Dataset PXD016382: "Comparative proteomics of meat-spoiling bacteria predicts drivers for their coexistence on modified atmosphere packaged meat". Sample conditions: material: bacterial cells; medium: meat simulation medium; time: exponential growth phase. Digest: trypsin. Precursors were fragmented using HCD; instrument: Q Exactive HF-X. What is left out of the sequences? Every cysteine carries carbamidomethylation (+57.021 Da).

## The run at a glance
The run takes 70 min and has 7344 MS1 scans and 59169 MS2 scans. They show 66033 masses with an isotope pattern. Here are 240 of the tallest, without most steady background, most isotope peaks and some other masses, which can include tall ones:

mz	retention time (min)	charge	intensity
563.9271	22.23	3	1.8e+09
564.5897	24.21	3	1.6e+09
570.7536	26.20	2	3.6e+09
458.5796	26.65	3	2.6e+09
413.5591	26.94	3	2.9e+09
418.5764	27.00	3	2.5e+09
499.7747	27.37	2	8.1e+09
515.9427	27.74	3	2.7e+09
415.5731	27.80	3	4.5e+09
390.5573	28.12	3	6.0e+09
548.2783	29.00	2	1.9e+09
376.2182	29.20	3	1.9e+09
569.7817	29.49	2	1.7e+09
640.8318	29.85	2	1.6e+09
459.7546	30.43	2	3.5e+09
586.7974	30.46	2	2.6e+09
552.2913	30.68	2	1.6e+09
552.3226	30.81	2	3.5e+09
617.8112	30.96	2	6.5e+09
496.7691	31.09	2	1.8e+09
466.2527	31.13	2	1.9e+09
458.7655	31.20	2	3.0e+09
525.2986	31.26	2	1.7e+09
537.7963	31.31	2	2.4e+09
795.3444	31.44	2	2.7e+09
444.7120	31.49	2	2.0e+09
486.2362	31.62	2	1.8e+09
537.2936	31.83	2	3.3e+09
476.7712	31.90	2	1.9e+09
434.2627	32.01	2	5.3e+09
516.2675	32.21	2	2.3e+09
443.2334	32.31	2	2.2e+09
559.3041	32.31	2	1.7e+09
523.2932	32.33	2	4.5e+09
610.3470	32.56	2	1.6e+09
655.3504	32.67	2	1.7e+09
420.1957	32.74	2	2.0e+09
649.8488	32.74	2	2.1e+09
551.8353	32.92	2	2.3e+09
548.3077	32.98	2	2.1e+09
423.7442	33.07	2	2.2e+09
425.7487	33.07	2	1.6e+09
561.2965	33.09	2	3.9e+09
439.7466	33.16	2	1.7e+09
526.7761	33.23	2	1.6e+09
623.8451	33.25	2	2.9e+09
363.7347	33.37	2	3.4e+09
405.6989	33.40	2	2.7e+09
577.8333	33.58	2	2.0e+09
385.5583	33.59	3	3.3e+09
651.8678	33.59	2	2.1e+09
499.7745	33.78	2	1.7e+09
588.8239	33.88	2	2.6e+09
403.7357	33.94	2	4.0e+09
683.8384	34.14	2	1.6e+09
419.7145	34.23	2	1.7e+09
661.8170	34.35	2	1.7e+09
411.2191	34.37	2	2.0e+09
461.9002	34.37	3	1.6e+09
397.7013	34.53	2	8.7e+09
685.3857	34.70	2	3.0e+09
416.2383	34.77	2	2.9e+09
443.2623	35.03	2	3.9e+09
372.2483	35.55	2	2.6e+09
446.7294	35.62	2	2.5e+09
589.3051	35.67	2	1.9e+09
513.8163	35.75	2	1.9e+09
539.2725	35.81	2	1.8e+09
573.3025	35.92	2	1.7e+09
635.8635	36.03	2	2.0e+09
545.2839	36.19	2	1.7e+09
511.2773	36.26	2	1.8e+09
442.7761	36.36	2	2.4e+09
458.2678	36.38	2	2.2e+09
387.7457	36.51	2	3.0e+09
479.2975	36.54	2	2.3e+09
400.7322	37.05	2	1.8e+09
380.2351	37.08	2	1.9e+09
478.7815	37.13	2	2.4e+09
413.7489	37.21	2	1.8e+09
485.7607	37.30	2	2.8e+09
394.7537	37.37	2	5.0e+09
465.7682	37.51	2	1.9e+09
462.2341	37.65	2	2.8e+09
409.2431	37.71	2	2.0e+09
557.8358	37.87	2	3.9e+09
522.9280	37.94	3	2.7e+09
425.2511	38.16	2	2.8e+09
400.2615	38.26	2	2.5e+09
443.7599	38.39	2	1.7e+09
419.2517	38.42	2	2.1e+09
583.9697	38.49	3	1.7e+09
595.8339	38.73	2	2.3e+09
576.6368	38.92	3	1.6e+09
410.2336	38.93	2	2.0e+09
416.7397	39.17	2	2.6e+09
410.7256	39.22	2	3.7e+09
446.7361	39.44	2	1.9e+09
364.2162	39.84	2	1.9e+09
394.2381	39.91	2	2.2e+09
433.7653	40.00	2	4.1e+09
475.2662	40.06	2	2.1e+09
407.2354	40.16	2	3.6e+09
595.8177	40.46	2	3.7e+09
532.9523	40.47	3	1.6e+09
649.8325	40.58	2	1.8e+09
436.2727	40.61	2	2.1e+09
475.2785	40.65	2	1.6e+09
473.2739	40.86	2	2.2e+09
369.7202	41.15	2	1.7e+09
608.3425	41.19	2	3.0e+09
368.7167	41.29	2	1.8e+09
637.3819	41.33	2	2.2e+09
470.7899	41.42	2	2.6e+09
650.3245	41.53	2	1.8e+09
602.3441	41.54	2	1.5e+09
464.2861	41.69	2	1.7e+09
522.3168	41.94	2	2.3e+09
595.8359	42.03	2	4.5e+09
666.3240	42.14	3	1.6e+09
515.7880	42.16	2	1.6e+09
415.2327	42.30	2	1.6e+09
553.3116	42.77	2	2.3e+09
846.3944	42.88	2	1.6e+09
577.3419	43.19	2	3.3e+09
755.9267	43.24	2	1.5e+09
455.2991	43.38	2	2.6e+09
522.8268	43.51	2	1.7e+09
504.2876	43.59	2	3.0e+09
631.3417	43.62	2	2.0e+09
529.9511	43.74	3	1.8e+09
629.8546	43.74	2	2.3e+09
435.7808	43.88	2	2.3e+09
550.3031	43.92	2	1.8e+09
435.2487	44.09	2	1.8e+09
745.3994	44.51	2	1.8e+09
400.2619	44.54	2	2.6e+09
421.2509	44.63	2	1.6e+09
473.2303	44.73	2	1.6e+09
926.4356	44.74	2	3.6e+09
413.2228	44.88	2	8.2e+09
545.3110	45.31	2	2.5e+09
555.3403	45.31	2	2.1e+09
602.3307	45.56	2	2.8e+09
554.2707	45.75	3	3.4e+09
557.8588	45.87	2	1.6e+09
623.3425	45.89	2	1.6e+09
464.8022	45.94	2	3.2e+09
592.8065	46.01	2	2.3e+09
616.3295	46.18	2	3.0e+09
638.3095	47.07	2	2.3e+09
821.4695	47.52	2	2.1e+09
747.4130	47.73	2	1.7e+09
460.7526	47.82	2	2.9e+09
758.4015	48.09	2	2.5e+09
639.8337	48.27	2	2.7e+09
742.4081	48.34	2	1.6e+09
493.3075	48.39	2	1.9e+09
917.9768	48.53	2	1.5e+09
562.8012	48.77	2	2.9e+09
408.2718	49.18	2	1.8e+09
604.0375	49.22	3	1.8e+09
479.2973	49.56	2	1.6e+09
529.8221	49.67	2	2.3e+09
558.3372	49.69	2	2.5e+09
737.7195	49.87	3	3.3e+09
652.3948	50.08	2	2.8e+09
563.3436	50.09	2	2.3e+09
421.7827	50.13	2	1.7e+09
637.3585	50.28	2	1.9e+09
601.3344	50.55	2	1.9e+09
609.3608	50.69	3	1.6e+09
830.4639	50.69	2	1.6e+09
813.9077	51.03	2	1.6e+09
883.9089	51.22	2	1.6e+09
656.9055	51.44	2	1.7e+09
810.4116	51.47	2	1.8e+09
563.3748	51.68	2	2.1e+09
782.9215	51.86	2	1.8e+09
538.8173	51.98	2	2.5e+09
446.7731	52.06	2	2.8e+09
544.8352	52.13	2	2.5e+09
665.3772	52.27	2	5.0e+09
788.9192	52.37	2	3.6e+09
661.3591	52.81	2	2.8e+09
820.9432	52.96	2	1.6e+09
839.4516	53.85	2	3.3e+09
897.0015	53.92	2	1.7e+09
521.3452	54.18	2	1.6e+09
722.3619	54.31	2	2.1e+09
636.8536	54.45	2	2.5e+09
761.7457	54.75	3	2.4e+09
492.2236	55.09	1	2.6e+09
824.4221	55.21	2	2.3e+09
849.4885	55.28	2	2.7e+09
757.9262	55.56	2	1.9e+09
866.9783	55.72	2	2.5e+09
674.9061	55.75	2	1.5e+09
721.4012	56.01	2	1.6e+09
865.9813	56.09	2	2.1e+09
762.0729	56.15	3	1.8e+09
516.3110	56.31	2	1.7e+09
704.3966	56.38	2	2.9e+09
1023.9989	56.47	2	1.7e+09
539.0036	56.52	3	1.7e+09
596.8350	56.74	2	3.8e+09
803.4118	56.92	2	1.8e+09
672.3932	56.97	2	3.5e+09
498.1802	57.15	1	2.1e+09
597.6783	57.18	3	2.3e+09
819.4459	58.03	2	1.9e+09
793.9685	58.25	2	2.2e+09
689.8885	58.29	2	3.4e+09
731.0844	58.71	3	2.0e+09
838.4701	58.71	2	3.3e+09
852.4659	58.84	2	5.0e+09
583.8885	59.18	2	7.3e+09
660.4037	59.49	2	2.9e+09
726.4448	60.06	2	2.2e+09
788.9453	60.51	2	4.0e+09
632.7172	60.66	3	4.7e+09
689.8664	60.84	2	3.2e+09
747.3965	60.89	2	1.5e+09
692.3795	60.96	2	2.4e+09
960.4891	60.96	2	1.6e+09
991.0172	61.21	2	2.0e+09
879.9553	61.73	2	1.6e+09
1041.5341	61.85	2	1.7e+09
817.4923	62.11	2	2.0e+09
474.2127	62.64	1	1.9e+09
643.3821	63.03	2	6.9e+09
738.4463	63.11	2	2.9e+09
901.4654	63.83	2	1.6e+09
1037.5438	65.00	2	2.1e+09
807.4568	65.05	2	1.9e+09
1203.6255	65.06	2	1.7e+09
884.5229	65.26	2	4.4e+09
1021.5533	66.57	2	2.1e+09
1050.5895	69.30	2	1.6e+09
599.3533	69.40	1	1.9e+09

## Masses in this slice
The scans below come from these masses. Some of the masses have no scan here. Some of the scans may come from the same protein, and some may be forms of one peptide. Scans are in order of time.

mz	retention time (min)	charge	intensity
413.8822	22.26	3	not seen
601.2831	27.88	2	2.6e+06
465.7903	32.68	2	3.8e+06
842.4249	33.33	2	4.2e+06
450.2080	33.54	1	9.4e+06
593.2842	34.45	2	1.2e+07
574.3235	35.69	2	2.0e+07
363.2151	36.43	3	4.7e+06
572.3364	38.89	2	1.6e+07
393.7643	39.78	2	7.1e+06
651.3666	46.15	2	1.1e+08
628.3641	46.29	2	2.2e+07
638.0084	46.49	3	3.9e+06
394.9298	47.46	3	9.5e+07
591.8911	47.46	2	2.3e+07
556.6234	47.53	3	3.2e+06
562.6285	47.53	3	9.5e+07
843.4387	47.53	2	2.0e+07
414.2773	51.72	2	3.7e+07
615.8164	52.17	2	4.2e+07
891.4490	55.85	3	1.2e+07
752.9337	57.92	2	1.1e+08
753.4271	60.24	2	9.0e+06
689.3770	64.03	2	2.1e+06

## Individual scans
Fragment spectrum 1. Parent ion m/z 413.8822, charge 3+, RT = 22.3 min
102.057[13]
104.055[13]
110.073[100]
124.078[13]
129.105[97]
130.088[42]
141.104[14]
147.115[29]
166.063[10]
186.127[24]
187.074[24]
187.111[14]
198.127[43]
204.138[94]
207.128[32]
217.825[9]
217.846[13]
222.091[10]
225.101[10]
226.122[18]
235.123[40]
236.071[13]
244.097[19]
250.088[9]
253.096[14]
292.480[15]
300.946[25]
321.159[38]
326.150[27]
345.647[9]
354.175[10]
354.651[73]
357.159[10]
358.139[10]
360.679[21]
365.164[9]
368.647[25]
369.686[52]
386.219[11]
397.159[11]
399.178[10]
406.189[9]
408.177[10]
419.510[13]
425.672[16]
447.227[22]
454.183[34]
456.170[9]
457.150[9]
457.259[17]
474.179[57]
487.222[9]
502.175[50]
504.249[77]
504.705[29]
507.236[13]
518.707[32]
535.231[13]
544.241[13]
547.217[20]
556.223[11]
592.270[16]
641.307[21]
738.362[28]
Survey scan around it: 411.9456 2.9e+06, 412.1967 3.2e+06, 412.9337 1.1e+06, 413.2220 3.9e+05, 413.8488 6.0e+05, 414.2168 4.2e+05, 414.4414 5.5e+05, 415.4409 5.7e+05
Fragment matches: none
Rank 1: unidentified

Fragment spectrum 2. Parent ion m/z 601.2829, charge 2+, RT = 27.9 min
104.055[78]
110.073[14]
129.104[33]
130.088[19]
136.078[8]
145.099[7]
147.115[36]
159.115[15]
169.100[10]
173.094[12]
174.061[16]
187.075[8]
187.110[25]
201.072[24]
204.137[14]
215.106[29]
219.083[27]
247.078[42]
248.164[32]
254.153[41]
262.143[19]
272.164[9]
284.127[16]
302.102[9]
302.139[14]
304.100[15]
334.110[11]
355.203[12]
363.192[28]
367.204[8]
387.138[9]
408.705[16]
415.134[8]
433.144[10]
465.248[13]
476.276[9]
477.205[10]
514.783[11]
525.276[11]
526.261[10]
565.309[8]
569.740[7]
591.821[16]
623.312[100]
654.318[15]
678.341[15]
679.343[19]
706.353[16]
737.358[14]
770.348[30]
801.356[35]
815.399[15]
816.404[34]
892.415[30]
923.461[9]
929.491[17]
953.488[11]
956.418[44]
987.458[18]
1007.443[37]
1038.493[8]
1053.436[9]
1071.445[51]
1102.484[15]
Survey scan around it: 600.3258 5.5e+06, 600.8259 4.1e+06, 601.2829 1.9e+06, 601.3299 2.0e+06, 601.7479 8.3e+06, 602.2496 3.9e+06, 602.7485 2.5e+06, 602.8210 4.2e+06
Fragment matches: M immonium (104.055), y1 (147.115), y7 (801.356), y1-H2O (129.104), b2 (215.106), a2 (187.110), y1-NH3 (130.088), y9 (987.458), b3-H2O (284.127), y10 (1102.484), y6 (654.318), b3 (302.139), y2 (204.137), y7-CH4SO (737.358), y5 (525.276), M(ox)EG internal (334.110), y9-CH4SO (923.461), y3 (367.204), Y immonium (136.078), y10-CH4SO (1038.493)
Rank 1: VDSVM(ox)EGTYGK
Estimated confidence: 0.99
Likely co-fragmented peptide: MDGEM(ox)PYTDK (2+), giving b2 (247.078), y2 (262.143), b3 (304.100), y3 (363.192), b4 (433.144), y4 (526.261), y5 (623.312), y6 (770.348), y8 (956.418), y9 (1071.445)

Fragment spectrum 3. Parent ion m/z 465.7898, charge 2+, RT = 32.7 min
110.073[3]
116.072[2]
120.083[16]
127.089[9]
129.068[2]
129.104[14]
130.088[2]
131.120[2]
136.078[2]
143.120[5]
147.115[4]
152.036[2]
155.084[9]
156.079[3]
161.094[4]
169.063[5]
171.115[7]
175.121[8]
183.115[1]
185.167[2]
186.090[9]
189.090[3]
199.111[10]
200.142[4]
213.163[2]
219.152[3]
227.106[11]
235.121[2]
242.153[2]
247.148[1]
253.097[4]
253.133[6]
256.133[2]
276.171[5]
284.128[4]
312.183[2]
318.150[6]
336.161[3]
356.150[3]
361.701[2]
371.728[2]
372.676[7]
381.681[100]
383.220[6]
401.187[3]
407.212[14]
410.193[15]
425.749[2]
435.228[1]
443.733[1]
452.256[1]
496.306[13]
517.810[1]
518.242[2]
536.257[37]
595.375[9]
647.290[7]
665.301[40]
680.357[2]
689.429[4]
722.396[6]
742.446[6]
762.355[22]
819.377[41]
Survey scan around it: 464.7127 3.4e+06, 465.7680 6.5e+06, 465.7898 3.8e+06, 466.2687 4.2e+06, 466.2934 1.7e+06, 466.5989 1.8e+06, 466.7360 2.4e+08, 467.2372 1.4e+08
Fragment matches: y7 (689.429), y1 (147.115), y1-NH3 (130.088), b2 (242.153)
Rank 1: IQTATGIVK
Estimated confidence: 0.35

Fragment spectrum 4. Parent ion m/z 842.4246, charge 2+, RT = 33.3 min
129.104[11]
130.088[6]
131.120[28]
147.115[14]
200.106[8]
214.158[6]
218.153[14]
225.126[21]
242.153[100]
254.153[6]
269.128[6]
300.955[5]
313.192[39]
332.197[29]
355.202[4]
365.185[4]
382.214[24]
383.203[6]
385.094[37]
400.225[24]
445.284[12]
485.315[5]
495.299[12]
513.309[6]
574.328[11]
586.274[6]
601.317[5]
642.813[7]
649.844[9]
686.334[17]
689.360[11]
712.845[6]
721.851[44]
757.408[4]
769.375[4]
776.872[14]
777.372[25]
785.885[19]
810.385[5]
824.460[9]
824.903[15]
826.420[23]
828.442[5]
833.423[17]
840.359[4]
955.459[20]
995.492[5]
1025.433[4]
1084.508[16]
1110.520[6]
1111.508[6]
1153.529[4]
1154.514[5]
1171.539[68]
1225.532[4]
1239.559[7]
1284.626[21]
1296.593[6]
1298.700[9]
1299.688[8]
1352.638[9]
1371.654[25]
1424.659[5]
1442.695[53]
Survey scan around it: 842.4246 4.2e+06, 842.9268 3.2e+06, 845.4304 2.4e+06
Fragment matches: b2 (242.153), y10 (1171.539), y13 (1442.695), y13^2 (721.851), b3 (313.192), y3 (332.197), y14-NH3^2 (777.372), y12 (1371.654), b4-H2O (382.214), b4 (400.225), y7 (826.420), b2-NH3 (225.126), y11 (1284.626), y8 (955.459), y14^2 (785.885), y12^2 (686.334), precursor-H2O^2 (833.423), y9 (1084.508), y2 (218.153), y1 (147.115), y14-H2O^2 (776.872), y4 (445.284), b5-H2O (495.299), y5 (574.328), y6 (689.360), y1-H2O (129.104), b12 (1352.638), QA internal (200.106), b11 (1239.559), y11^2 (642.813), b10 (1110.520), y10^2 (586.274), b5 (513.309), a2 (214.158), y1-NH3 (130.088), b4-NH3 (383.203), y13-H2O^2 (712.845), y10-NH3 (1154.514), a5 (485.315), b9 (995.492), b14^2 (769.375), y10-H2O (1153.529)
Rank 1: IQASISEEHDEINAK
Estimated confidence: 0.99

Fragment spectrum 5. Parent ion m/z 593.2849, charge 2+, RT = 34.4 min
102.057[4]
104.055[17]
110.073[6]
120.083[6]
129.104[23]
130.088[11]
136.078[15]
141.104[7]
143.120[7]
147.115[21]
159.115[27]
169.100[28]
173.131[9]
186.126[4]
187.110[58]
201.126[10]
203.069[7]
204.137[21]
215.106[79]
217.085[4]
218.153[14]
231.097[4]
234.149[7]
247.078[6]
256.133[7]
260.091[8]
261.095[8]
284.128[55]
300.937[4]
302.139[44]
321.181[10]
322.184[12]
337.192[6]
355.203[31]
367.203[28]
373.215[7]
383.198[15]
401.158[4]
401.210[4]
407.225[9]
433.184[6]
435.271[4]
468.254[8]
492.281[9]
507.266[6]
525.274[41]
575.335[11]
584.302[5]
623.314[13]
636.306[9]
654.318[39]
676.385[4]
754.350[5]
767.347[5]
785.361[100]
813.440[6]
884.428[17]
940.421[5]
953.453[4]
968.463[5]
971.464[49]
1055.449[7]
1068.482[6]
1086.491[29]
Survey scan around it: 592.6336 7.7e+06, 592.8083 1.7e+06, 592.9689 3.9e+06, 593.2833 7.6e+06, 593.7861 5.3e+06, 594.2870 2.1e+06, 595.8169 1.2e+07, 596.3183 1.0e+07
Relative to scan 2, the neutral mass is about 16.00 Da lighter. Shared peaks include that scan's b2, b3, y1, y2, y3, y5 and y6. Moved by the same mass: that scan's y7 to 785.361, y9 to 971.464, y10 to 1086.491.
Fragment matches: y7 (785.361), b2 (215.106), a2 (187.110), b3-H2O (284.128), y9 (971.464), b3 (302.139), y5 (525.274), y6 (654.318), y10 (1086.491), y3 (367.203), y1-H2O (129.104), y1 (147.115), y2 (204.137), y8 (884.428), M immonium (104.055), Y immonium (136.078), b4-H2O (383.198), y1-NH3 (130.088), y6-H2O (636.306), y4 (468.254), ME internal (261.095), DS internal (203.069), a4 (373.215), y10-H2O (1068.482), y5-H2O (507.266), DSVM internal (433.184), y7-H2O (767.347), y9-H2O (953.453), E immonium (102.057), b4 (401.210), y2-H2O (186.126)
Rank 1: VDSVMEGTYGK
Estimated confidence: 0.99
Likely co-fragmented peptide: MDGEMPYTDK (2+), giving b2 (247.078), y5 (623.314), y6 (754.350), y8 (940.421), y9 (1055.449)

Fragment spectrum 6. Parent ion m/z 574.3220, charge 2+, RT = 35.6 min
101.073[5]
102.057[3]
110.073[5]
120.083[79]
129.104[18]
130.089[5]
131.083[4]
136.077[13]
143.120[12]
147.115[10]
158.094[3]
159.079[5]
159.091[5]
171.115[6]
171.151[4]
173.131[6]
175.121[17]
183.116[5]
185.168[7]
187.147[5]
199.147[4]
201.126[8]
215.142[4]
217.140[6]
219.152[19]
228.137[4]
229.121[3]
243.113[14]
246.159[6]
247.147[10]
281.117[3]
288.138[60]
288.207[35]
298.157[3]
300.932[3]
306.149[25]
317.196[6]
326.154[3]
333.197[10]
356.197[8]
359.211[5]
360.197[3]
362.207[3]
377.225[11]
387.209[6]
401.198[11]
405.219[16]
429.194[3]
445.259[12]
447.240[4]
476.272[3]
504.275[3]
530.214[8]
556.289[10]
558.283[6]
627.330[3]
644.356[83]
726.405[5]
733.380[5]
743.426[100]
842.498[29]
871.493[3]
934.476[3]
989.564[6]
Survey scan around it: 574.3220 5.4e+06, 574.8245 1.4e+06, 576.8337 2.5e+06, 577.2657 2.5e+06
Fragment matches: y7 (743.426), y6 (644.356), F immonium (120.083), b3-H2O (288.138), y8 (842.498), b3 (306.149), FV-CO internal (219.152), y1 (175.121), b4 (405.219), VA-CO internal (143.120), y4 (445.259), a4 (377.225), y5-NH3 (556.289), FV internal (247.147), y2 (246.159), y3 (317.196), y9 (989.564), VA internal (171.115), b4-H2O (387.209), b2 (159.079), y7-NH3 (726.405), Q immonium (101.073), a2 (131.083), VV-CO internal (171.151), VV internal (199.147), y1-NH3 (158.094), y6-NH3 (627.330)
Rank 1: GTFVVAQQAAR
Estimated confidence: 0.99

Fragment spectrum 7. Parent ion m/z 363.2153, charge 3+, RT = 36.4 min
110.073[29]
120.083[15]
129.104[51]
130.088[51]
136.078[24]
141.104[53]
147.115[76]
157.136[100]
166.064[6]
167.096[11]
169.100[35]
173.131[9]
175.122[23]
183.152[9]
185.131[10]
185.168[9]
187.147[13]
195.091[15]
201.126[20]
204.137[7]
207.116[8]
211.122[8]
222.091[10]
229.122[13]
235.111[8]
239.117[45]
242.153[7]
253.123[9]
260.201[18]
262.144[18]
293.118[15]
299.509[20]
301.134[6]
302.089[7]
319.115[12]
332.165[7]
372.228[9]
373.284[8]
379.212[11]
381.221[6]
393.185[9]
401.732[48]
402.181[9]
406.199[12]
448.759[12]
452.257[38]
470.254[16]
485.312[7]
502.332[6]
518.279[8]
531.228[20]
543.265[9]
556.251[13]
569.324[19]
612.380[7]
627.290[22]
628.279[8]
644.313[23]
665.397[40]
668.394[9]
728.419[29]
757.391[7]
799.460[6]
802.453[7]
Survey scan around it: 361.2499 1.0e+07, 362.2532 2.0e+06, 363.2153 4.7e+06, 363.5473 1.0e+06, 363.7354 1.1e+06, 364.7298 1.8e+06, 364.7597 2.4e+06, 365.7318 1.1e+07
Fragment matches: a2 (157.136), y1 (147.115), y1-NH3 (130.088), y1-H2O (129.104), y6^2 (401.732), y5 (665.397), y7^2 (452.257), H immonium (110.073), Y immonium (136.078), THYE internal (531.228), y2 (260.201), y3^2 (187.147), b2 (185.131), HYEI internal (543.265), THY internal (402.181), y3 (373.284), y6 (802.453), y4 (502.332)
Rank 1: AITHYEIIK
Estimated confidence: 0.99

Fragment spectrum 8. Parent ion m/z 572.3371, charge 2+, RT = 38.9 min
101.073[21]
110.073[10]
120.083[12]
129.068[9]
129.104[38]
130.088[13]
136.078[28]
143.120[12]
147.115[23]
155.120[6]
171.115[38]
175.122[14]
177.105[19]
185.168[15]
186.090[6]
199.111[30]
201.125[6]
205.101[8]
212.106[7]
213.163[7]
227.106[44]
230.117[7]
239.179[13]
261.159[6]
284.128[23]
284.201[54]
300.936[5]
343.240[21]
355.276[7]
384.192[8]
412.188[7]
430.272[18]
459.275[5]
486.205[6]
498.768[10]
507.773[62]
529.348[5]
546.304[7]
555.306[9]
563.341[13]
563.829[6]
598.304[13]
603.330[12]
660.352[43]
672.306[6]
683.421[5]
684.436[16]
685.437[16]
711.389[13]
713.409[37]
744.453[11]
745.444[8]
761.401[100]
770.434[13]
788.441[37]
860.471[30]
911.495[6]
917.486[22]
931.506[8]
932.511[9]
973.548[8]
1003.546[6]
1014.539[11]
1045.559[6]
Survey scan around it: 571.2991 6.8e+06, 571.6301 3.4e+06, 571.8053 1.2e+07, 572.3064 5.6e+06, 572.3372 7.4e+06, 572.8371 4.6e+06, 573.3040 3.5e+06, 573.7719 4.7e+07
Fragment matches: y9 (761.401), b3 (284.201), y8 (660.352), b2 (171.115), y10 (860.471), y1 (175.122), y7 (603.330), a2 (143.120), y11 (973.548), y6 (546.304), y5 (459.275)
Rank 1: VALVTGGSGGIGR
Estimated confidence: 0.99

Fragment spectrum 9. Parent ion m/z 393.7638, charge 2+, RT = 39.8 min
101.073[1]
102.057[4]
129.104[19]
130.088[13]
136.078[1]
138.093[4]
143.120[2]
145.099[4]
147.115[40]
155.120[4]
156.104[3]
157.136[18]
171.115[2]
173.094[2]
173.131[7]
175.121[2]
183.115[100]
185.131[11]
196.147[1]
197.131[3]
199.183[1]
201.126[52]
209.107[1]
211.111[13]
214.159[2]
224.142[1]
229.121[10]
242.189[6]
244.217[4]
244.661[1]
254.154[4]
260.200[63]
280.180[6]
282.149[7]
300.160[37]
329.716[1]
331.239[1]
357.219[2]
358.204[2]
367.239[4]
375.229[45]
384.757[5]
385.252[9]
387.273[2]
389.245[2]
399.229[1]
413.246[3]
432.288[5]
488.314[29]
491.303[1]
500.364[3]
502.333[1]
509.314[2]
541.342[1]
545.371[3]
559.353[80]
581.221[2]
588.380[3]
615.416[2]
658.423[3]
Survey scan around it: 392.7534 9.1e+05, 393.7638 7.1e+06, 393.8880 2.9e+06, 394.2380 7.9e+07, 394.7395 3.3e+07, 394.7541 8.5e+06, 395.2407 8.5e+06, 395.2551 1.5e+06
Fragment matches: y2 (260.200), y1 (147.115), y1-H2O (129.104), y1-NH3 (130.088), precursor-NH3^2 (385.252), y2-H2O (242.189), precursor-H2O^2 (384.757), y4 (432.288), y5 (545.371), b5-H2O (509.314), a2 (214.159), y3 (331.239), b2-H2O (224.142), a1 (101.073)
Rank 1: QLITAIK
Estimated confidence: 0.80
Also possible: KVLEAVK [0.15]
The fragments do not clearly separate these candidates.

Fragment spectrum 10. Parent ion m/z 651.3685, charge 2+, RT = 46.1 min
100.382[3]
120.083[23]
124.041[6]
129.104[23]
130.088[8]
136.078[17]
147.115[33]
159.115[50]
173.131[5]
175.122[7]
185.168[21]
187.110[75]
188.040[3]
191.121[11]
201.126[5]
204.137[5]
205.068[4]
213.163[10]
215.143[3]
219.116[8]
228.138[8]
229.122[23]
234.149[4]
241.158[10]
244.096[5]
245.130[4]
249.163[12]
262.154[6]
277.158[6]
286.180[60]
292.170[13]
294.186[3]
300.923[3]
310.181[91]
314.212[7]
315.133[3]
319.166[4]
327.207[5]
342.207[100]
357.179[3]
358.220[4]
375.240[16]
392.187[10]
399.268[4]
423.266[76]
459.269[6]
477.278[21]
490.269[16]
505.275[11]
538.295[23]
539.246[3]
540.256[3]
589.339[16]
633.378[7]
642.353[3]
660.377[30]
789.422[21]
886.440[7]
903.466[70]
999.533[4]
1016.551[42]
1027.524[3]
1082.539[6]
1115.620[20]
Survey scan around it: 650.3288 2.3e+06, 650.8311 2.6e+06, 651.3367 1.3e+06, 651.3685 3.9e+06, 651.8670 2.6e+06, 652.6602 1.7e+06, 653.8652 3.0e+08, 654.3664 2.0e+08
Fragment matches: b2 (187.110), y8 (903.466), b3 (286.180), a2 (159.115), y9 (1016.551), y6 (660.377), y7 (789.422), y10 (1115.620), y3 (375.240), y4 (490.269), y5 (589.339), y1 (175.122), y8-NH3 (886.440), y2 (262.154), VIN internal (327.207), b4 (399.268), y9-NH3 (999.533), y2-NH3 (245.130), b6 (642.353), INE internal (357.179), NEA internal (315.133)
Rank 1: SVVINEAVDLSR
Estimated confidence: 0.99

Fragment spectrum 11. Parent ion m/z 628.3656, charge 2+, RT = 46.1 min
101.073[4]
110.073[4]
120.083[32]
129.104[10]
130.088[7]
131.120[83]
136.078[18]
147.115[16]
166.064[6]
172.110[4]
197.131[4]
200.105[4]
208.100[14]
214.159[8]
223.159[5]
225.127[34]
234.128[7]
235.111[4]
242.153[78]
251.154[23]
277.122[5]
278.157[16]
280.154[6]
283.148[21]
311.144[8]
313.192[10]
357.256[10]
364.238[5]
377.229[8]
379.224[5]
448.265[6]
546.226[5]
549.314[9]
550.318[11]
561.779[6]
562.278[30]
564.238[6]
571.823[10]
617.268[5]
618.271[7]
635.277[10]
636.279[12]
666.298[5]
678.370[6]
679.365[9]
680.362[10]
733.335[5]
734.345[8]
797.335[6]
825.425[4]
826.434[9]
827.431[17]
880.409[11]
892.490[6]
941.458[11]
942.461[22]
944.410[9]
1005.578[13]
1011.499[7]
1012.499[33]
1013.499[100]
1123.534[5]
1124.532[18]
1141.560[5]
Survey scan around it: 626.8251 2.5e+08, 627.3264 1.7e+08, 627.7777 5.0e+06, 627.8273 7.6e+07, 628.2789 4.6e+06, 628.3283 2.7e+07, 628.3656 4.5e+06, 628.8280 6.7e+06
Fragment matches: b2 (251.154), Y immonium (136.078), y1 (147.115), y9 (1005.578), y10^2 (571.823), y1-H2O (129.104), y3 (357.256), y1-NH3 (130.088), y8 (892.490), a2 (223.159), b3 (364.238), H immonium (110.073)
Rank 1: LHLDSIGYPIK
Estimated confidence: 0.90
Likely co-fragmented peptide: LQADFETAVMK (2+), giving b2 (242.153), y2 (278.157), b3 (313.192), y3 (377.229), y4 (448.265), y5 (549.314), y7 (825.425), y9 (1011.499)

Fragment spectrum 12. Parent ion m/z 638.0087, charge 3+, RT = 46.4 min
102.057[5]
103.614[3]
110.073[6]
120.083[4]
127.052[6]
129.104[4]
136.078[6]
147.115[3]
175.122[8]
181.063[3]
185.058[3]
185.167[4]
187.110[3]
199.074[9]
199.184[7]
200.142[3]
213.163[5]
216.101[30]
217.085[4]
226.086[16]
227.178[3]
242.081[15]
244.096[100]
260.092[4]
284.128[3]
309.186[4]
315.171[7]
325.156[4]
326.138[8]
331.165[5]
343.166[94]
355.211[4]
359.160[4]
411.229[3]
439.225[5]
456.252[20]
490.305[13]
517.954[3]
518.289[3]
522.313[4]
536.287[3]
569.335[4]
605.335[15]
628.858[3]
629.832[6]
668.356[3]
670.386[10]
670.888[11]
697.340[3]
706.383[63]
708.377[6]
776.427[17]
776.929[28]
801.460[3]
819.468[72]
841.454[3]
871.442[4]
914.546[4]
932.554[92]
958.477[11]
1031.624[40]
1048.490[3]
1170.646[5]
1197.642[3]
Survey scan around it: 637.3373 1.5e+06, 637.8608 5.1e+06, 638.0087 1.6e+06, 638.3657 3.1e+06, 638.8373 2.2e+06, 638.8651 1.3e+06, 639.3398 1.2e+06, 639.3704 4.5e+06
Fragment matches: y8 (958.477), y1 (175.122), y6 (708.377), b11-NH3^2 (629.832), Y immonium (136.078), a1 (102.057), y7 (871.442), y4 (522.313), y9^2 (536.287), b7 (841.454)
Rank 1: EKLIENNISYADIYAR
Estimated confidence: 0.90
Likely co-fragmented peptide: NEVLLTDTTLR (2+), giving b2 (244.096), b3 (343.166), b4 (456.252), y4 (490.305), b5 (569.335), y5 (605.335), b6 (670.386), y6 (706.383), y7 (819.468), y8 (932.554), y9 (1031.624)

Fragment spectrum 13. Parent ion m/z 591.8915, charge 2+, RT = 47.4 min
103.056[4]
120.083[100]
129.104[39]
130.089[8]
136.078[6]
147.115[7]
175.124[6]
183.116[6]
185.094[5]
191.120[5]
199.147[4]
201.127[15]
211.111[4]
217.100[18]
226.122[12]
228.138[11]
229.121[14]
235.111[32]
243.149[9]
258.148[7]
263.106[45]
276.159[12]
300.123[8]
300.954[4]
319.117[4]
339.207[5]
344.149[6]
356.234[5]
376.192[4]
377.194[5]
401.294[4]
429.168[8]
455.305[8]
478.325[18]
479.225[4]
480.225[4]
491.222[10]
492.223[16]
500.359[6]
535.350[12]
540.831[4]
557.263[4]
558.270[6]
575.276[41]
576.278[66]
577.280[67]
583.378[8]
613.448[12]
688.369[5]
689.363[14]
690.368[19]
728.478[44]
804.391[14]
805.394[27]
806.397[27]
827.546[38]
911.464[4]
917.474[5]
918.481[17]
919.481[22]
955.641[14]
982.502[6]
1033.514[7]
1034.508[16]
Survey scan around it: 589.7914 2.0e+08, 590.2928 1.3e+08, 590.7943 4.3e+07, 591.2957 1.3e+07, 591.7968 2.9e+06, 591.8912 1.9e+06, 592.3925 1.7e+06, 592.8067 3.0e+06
Fragment matches: y6 (728.478), y7 (827.546), y8^2 (478.325), y8 (955.641), y5 (613.448), y9^2 (535.350), b2 (228.138), precursor-NH3^2 (583.378), b4 (455.305), y4 (500.359), y1 (175.124), b3-NH3 (339.207), b3 (356.234), y3 (401.294), b2-NH3 (211.111)
Rank 1: INKVDLVILR
Estimated confidence: 0.99

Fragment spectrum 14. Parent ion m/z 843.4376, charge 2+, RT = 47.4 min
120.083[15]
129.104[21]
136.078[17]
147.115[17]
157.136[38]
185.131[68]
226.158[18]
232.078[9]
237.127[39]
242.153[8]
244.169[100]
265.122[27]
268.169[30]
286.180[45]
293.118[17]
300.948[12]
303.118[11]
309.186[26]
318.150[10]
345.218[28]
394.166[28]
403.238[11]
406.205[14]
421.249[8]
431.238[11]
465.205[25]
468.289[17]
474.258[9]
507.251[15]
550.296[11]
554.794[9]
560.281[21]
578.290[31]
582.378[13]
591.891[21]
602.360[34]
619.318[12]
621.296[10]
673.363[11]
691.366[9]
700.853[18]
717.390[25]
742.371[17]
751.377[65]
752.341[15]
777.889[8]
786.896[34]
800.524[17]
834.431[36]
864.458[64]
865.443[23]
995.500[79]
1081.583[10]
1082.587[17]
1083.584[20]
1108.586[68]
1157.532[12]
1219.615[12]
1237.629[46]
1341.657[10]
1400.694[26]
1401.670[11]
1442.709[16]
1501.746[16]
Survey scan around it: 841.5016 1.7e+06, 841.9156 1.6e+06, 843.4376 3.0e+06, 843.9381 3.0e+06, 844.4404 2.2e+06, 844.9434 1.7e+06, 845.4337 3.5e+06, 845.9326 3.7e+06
Fragment matches: y2 (244.169), y8 (995.500), b2 (185.131), y9 (1108.586), y12^2 (751.377), y7 (864.458), y10 (1237.629), b3 (286.180), TY-CO internal (237.127), a2 (157.136), precursor-H2O^2 (834.431), y5 (602.360), y13^2 (786.896), b5 (578.290), b3-H2O (268.169), TYE internal (394.166), y3 (345.218), TY internal (265.122), y11 (1400.694), y6 (717.390), ATYE internal (465.205), y1-H2O (129.104), b5-H2O (560.281), y2-H2O (226.158), y11^2 (700.853), YE internal (293.118), Y immonium (136.078), y12-H2O^2 (742.371), y1 (147.115), b12 (1442.709), y12 (1501.746), TYEL internal (507.251), F immonium (120.083), YEL internal (406.205), y10^2 (619.318), y10-H2O (1219.615), a5 (550.296), b4-H2O (431.238), b6-H2O (673.363), b11 (1341.657), y9^2 (554.794), y4 (474.258), y13-H2O^2 (777.889)
Rank 1: IATYELMFDKETPK
Estimated confidence: 0.99

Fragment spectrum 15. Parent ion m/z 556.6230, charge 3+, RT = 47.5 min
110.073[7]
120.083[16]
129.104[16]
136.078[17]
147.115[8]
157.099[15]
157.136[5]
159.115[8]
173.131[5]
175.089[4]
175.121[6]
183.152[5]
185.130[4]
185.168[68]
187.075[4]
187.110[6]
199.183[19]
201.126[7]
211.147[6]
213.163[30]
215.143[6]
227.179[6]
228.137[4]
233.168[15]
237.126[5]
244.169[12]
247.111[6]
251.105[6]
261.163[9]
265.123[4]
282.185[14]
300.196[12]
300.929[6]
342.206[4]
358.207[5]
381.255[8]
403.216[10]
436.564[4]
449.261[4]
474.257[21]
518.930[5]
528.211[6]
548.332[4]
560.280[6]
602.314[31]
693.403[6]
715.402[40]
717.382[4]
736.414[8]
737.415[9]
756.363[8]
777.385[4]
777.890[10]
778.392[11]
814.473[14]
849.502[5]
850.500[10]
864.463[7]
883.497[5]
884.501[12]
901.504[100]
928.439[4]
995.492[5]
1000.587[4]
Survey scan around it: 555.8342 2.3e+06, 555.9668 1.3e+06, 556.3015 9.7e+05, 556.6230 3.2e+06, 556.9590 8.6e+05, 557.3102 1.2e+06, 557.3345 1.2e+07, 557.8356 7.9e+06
Fragment matches: y4 (474.257), Y immonium (136.078), F immonium (120.083), y1-H2O (129.104), y2 (244.169), y13^2 13C (778.392), y13^2 (777.890), y1 (147.115), y7 (864.463), b5 (560.280), y13^3 (518.930), y8 (995.492), a2 (157.136), b2 (185.130), y6 (717.382)
Rank 1: IAT(-h2o)YELMFDKETPK
Estimated confidence: 0.50
Also possible: IATYE(-h2o)LMFDKETPK [0.25]
Too few site-determining ions to place the modification firmly.

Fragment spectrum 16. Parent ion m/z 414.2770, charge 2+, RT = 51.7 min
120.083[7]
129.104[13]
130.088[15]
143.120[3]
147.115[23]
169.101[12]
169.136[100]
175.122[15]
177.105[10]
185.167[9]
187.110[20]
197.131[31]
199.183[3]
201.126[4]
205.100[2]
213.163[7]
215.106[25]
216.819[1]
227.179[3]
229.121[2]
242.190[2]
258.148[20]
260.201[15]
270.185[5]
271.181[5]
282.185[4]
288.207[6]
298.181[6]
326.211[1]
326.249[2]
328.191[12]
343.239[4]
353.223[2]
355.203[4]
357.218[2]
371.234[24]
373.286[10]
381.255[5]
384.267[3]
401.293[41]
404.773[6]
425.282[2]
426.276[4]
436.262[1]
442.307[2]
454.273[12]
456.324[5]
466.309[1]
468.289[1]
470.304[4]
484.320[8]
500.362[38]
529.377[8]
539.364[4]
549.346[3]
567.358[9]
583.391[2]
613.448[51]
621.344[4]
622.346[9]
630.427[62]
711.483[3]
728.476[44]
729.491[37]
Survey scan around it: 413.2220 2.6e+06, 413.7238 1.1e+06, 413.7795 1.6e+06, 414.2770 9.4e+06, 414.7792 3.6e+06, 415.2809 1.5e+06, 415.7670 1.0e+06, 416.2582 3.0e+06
Compared with scan 13, this peptide measures about 355.23 Da lighter. Recurring here: scan 13's y1, y3, y4, y5 and y6.
Fragment matches: y5 (613.448), y6 (728.476), y3 (401.293), y4 (500.362), b2 (215.106), a2 (187.110), y1 (175.122), b3 (328.191), y2 (288.207), y2-NH3 (271.181), y3-NH3 (384.267), LVI internal (326.249)
Rank 1: VDLVILR
Estimated confidence: 0.95

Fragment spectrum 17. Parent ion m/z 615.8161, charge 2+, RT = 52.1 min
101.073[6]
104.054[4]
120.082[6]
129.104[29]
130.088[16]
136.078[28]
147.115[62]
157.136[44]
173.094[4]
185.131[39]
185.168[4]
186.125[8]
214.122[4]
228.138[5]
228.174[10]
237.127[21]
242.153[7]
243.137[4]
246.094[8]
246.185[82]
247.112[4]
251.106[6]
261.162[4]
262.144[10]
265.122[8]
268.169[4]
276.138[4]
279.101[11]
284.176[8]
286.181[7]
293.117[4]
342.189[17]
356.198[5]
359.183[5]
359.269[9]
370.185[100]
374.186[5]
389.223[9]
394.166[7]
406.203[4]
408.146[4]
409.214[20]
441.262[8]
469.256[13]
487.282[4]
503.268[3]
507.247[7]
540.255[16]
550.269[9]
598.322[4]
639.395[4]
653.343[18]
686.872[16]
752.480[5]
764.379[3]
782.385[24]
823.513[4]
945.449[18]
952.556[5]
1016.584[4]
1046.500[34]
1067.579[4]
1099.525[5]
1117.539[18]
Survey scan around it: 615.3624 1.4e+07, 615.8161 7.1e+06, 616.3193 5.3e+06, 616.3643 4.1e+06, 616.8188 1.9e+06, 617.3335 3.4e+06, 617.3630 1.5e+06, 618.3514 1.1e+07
Against scan 14, this peptide measures about 455.24 Da lighter. Shared peaks include that scan's b2, b3 and y1. Moved by the same mass: scan 14's y6 to 262.144 (y2 here), y7 to 409.214 (y3 here), y8 to 540.255 (y4 here), y9 to 653.343 (y5 here), y10 to 782.385 (y6 here).
Fragment matches: y1 (147.115), a2 (157.136), b2 (185.131), y8 (1046.500), y1-H2O (129.104), Y immonium (136.078), y6 (782.385), TY-CO internal (237.127), y3 (409.214), y9 (1117.539), y7 (945.449), y5 (653.343), y1-NH3 (130.088), y4 (540.255), y2 (262.144), y9-H2O^2 (550.269), TY internal (265.122), TYE internal (394.166), b3 (286.181), F immonium (120.082), y9-H2O (1099.525), YE internal (293.117), TY-H2O internal (247.112), YEL internal (406.203), EL internal (243.137), AT internal (173.094), M immonium (104.054), b3-H2O (268.169), y6-H2O (764.379)
Rank 1: IATYELMFDK
Estimated confidence: 0.99

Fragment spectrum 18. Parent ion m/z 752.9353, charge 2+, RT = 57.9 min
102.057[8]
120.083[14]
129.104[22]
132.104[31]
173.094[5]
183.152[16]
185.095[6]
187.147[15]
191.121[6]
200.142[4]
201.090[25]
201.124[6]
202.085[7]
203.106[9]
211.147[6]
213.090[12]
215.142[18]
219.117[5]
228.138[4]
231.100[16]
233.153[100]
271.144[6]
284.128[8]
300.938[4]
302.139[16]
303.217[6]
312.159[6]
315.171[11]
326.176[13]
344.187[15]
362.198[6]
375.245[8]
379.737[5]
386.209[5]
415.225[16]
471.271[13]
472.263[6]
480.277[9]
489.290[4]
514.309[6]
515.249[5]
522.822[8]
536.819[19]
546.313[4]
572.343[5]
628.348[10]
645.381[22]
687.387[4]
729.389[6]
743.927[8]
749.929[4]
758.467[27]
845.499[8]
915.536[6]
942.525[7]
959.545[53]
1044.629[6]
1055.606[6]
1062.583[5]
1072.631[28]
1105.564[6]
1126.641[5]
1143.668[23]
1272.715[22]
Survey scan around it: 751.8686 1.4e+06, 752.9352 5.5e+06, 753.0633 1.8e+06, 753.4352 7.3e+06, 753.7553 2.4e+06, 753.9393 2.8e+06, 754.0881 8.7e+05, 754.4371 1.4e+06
Fragment matches: y2 (233.153), b9 (959.545), y1 (132.104), b10 (1072.631), b7 (758.467), AE internal (201.090), b11 (1143.668), b12 (1272.715), b6 (645.381), b10^2 (536.819), y2-H2O (215.142), y4-H2O (415.225), ET internal (231.100), AET internal (302.139), y3-H2O (344.187), F immonium (120.083), ET-H2O internal (213.090), ISN internal (315.171), b6-NH3 (628.348), b9^2 (480.277), ET-CO internal (203.106), AET-H2O internal (284.128), b8 (845.499), E immonium (102.057), precursor-H2O^2 (743.927), b3 (375.245), SN internal (202.085), y9-NH3 (942.525), VNG internal (271.144), b10-NH3 (1055.606), y3 (362.198), a10 (1044.629), b4-NH3 (472.263), IS internal (201.124), y7-H2O (729.389), SNIA internal (386.209), AE-CO internal (173.094), b11^2 (572.343), b11-NH3 (1126.641), b7^2 (379.737), NI internal (228.138), b4 (489.290), b5 (546.313), NI-CO internal (200.142), b13^2 (687.387)
Rank 1: KFVNGVISNIAETI
Estimated confidence: 0.99

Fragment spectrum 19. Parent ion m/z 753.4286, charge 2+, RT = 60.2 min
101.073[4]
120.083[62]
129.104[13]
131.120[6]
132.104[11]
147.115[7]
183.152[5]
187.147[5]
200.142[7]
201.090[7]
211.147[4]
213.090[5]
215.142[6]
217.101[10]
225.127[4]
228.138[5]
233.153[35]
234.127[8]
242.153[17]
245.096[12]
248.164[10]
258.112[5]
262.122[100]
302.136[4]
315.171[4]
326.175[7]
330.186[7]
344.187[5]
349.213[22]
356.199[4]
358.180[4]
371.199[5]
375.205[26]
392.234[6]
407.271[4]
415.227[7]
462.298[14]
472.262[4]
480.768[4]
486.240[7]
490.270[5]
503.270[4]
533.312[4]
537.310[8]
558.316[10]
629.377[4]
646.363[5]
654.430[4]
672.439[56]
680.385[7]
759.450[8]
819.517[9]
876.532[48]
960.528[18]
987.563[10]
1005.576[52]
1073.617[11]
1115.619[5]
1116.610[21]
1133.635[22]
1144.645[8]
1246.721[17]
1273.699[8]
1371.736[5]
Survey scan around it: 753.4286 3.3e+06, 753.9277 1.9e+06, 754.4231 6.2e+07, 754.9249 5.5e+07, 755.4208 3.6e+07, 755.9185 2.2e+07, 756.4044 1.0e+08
Against scan 18, this peptide measures about 0.99 Da heavier. Recurring here: that scan's y1 and y2. Shifted by that mass, divided by the ion's charge: that scan's b4 to 490.270, b6 to 646.363, b7 to 759.450, b9 to 960.528, b9^2 to 480.768.
Fragment matches: F immonium (120.083), y2 (233.153), b9 (960.528), y1 (132.104), b10 (1073.617), b7 (759.450), b12 (1273.699), b11 (1144.645), b10^2 (537.310), y4-H2O (415.227), y2-H2O (215.142), VN(deam)GV internal (371.199), b4 (490.270), y3-H2O (344.187), b6 (646.363), AET internal (302.136), ISN internal (315.171), b4-H2O (472.262), b9^2 (480.768)
Rank 1: KFVN(deam)GVISNIAETI
Estimated confidence: 0.95

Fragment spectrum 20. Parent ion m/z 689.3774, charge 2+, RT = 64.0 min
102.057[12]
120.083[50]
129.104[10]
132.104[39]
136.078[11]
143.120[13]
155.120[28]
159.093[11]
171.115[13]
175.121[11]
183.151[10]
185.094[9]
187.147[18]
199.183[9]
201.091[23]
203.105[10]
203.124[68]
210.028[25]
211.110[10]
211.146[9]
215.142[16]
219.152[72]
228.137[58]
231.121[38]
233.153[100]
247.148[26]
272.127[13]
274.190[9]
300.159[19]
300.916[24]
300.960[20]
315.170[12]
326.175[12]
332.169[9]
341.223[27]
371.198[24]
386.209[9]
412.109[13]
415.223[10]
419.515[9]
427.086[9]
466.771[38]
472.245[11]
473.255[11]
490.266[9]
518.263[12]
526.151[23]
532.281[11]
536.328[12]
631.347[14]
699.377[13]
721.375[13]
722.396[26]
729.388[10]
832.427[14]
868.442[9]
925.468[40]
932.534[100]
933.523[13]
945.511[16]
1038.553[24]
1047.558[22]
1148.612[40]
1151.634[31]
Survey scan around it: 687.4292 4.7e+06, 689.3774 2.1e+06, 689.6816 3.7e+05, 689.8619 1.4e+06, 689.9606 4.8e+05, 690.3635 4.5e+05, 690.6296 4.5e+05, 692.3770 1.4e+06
Relative to scan 19, the neutral mass is about 128.10 Da lighter. Recurring here: that scan's y1 and y2. Shifted by that mass: scan 19's b6 to 518.263 (b5 here), b7 to 631.347 (b6 here), b9 to 832.427 (b8 here), b10 to 945.511 (b9 here).
Fragment matches: y2 (233.153), a2 (219.152), F immonium (120.083), y1 (132.104), b2 (247.148), VN(deam)GV internal (371.198), y2-H2O (215.142), b9 (945.511), b8 (832.427), b6 (631.347), VN(deam)G internal (272.127), E immonium (102.057), b5 (518.263), ISN internal (315.170), y4-H2O (415.223), y7-H2O (729.388), SNIA internal (386.209), a5 (490.266)
Rank 1: FVN(deam)GVISNIAETI
Estimated confidence: 0.95

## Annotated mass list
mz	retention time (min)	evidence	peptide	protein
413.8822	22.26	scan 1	unknown	-
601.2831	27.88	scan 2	VDSVM(ox)EGTYGK	RNA pseudouridylate synthase (A0A1D2LPP1)
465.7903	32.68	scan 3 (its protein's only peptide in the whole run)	IQTATGIVK (only a guess)	Putative permease (A0A2X0QY45), if the peptide is right (rests on one peptide)
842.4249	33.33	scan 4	IQASISEEHDEINAK	RNA pseudouridylate synthase (A0A1D2LPP1)
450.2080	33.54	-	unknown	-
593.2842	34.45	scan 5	VDSVMEGTYGK	RNA pseudouridylate synthase (A0A1D2LPP1)
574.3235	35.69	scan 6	GTFVVAQQAAR	3-ketoacyl-ACP reductase (A0A1D2LYM8)
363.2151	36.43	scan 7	AITHYEIIK	RNA pseudouridylate synthase (A0A1D2LPP1)
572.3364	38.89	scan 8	VALVTGGSGGIGR	3-ketoacyl-ACP reductase (A0A1D2LYM8)
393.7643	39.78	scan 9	QLITAIK (uncertain)	-
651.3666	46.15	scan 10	SVVINEAVDLSR	nusB
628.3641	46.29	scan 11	LHLDSIGYPIK	RNA pseudouridylate synthase (A0A1D2LPP1)
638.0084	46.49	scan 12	EKLIENNISYADIYAR	protein-tyrosine-phosphatase (A0A291BZ00)
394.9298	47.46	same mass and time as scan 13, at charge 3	INKVDLVILR	nusB
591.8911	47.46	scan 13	INKVDLVILR	nusB
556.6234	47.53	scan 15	IAT(-h2o)YELMFDKETPK (only a guess)	nusB, if the peptide is right
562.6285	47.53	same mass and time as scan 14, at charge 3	IATYELMFDKETPK	nusB
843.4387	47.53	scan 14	IATYELMFDKETPK	nusB
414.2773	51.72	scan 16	VDLVILR	nusB
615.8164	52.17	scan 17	IATYELMFDK	nusB
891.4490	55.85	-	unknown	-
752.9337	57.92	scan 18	KFVNGVISNIAETI	nusB
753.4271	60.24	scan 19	KFVN(deam)GVISNIAETI	nusB
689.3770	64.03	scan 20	FVN(deam)GVISNIAETI	nusB

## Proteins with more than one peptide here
- Scans 2, 4, 5, 7 and 11: 4 peptides of RNA pseudouridylate synthase (BTBSAS_90089, A0A1D2LPP1). These scans cover residues 174-199, 203-211 and 235-245 of its 284 residues.
- Scans 6 and 8: 2 peptides of 3-ketoacyl-ACP reductase (BTBSAS_20121, A0A1D2LYM8). These scans cover residues 10-22 and 120-130 of its 247 residues.
- Scans 10, 13, 14, 16, 17, 18, 19 and 20: 7 peptides of Transcription antitermination protein NusB (nusB, A0A1D2K6T1). These scans cover residues 70-105 and 114-127 of its 127 residues. Scan 15 may belong here too.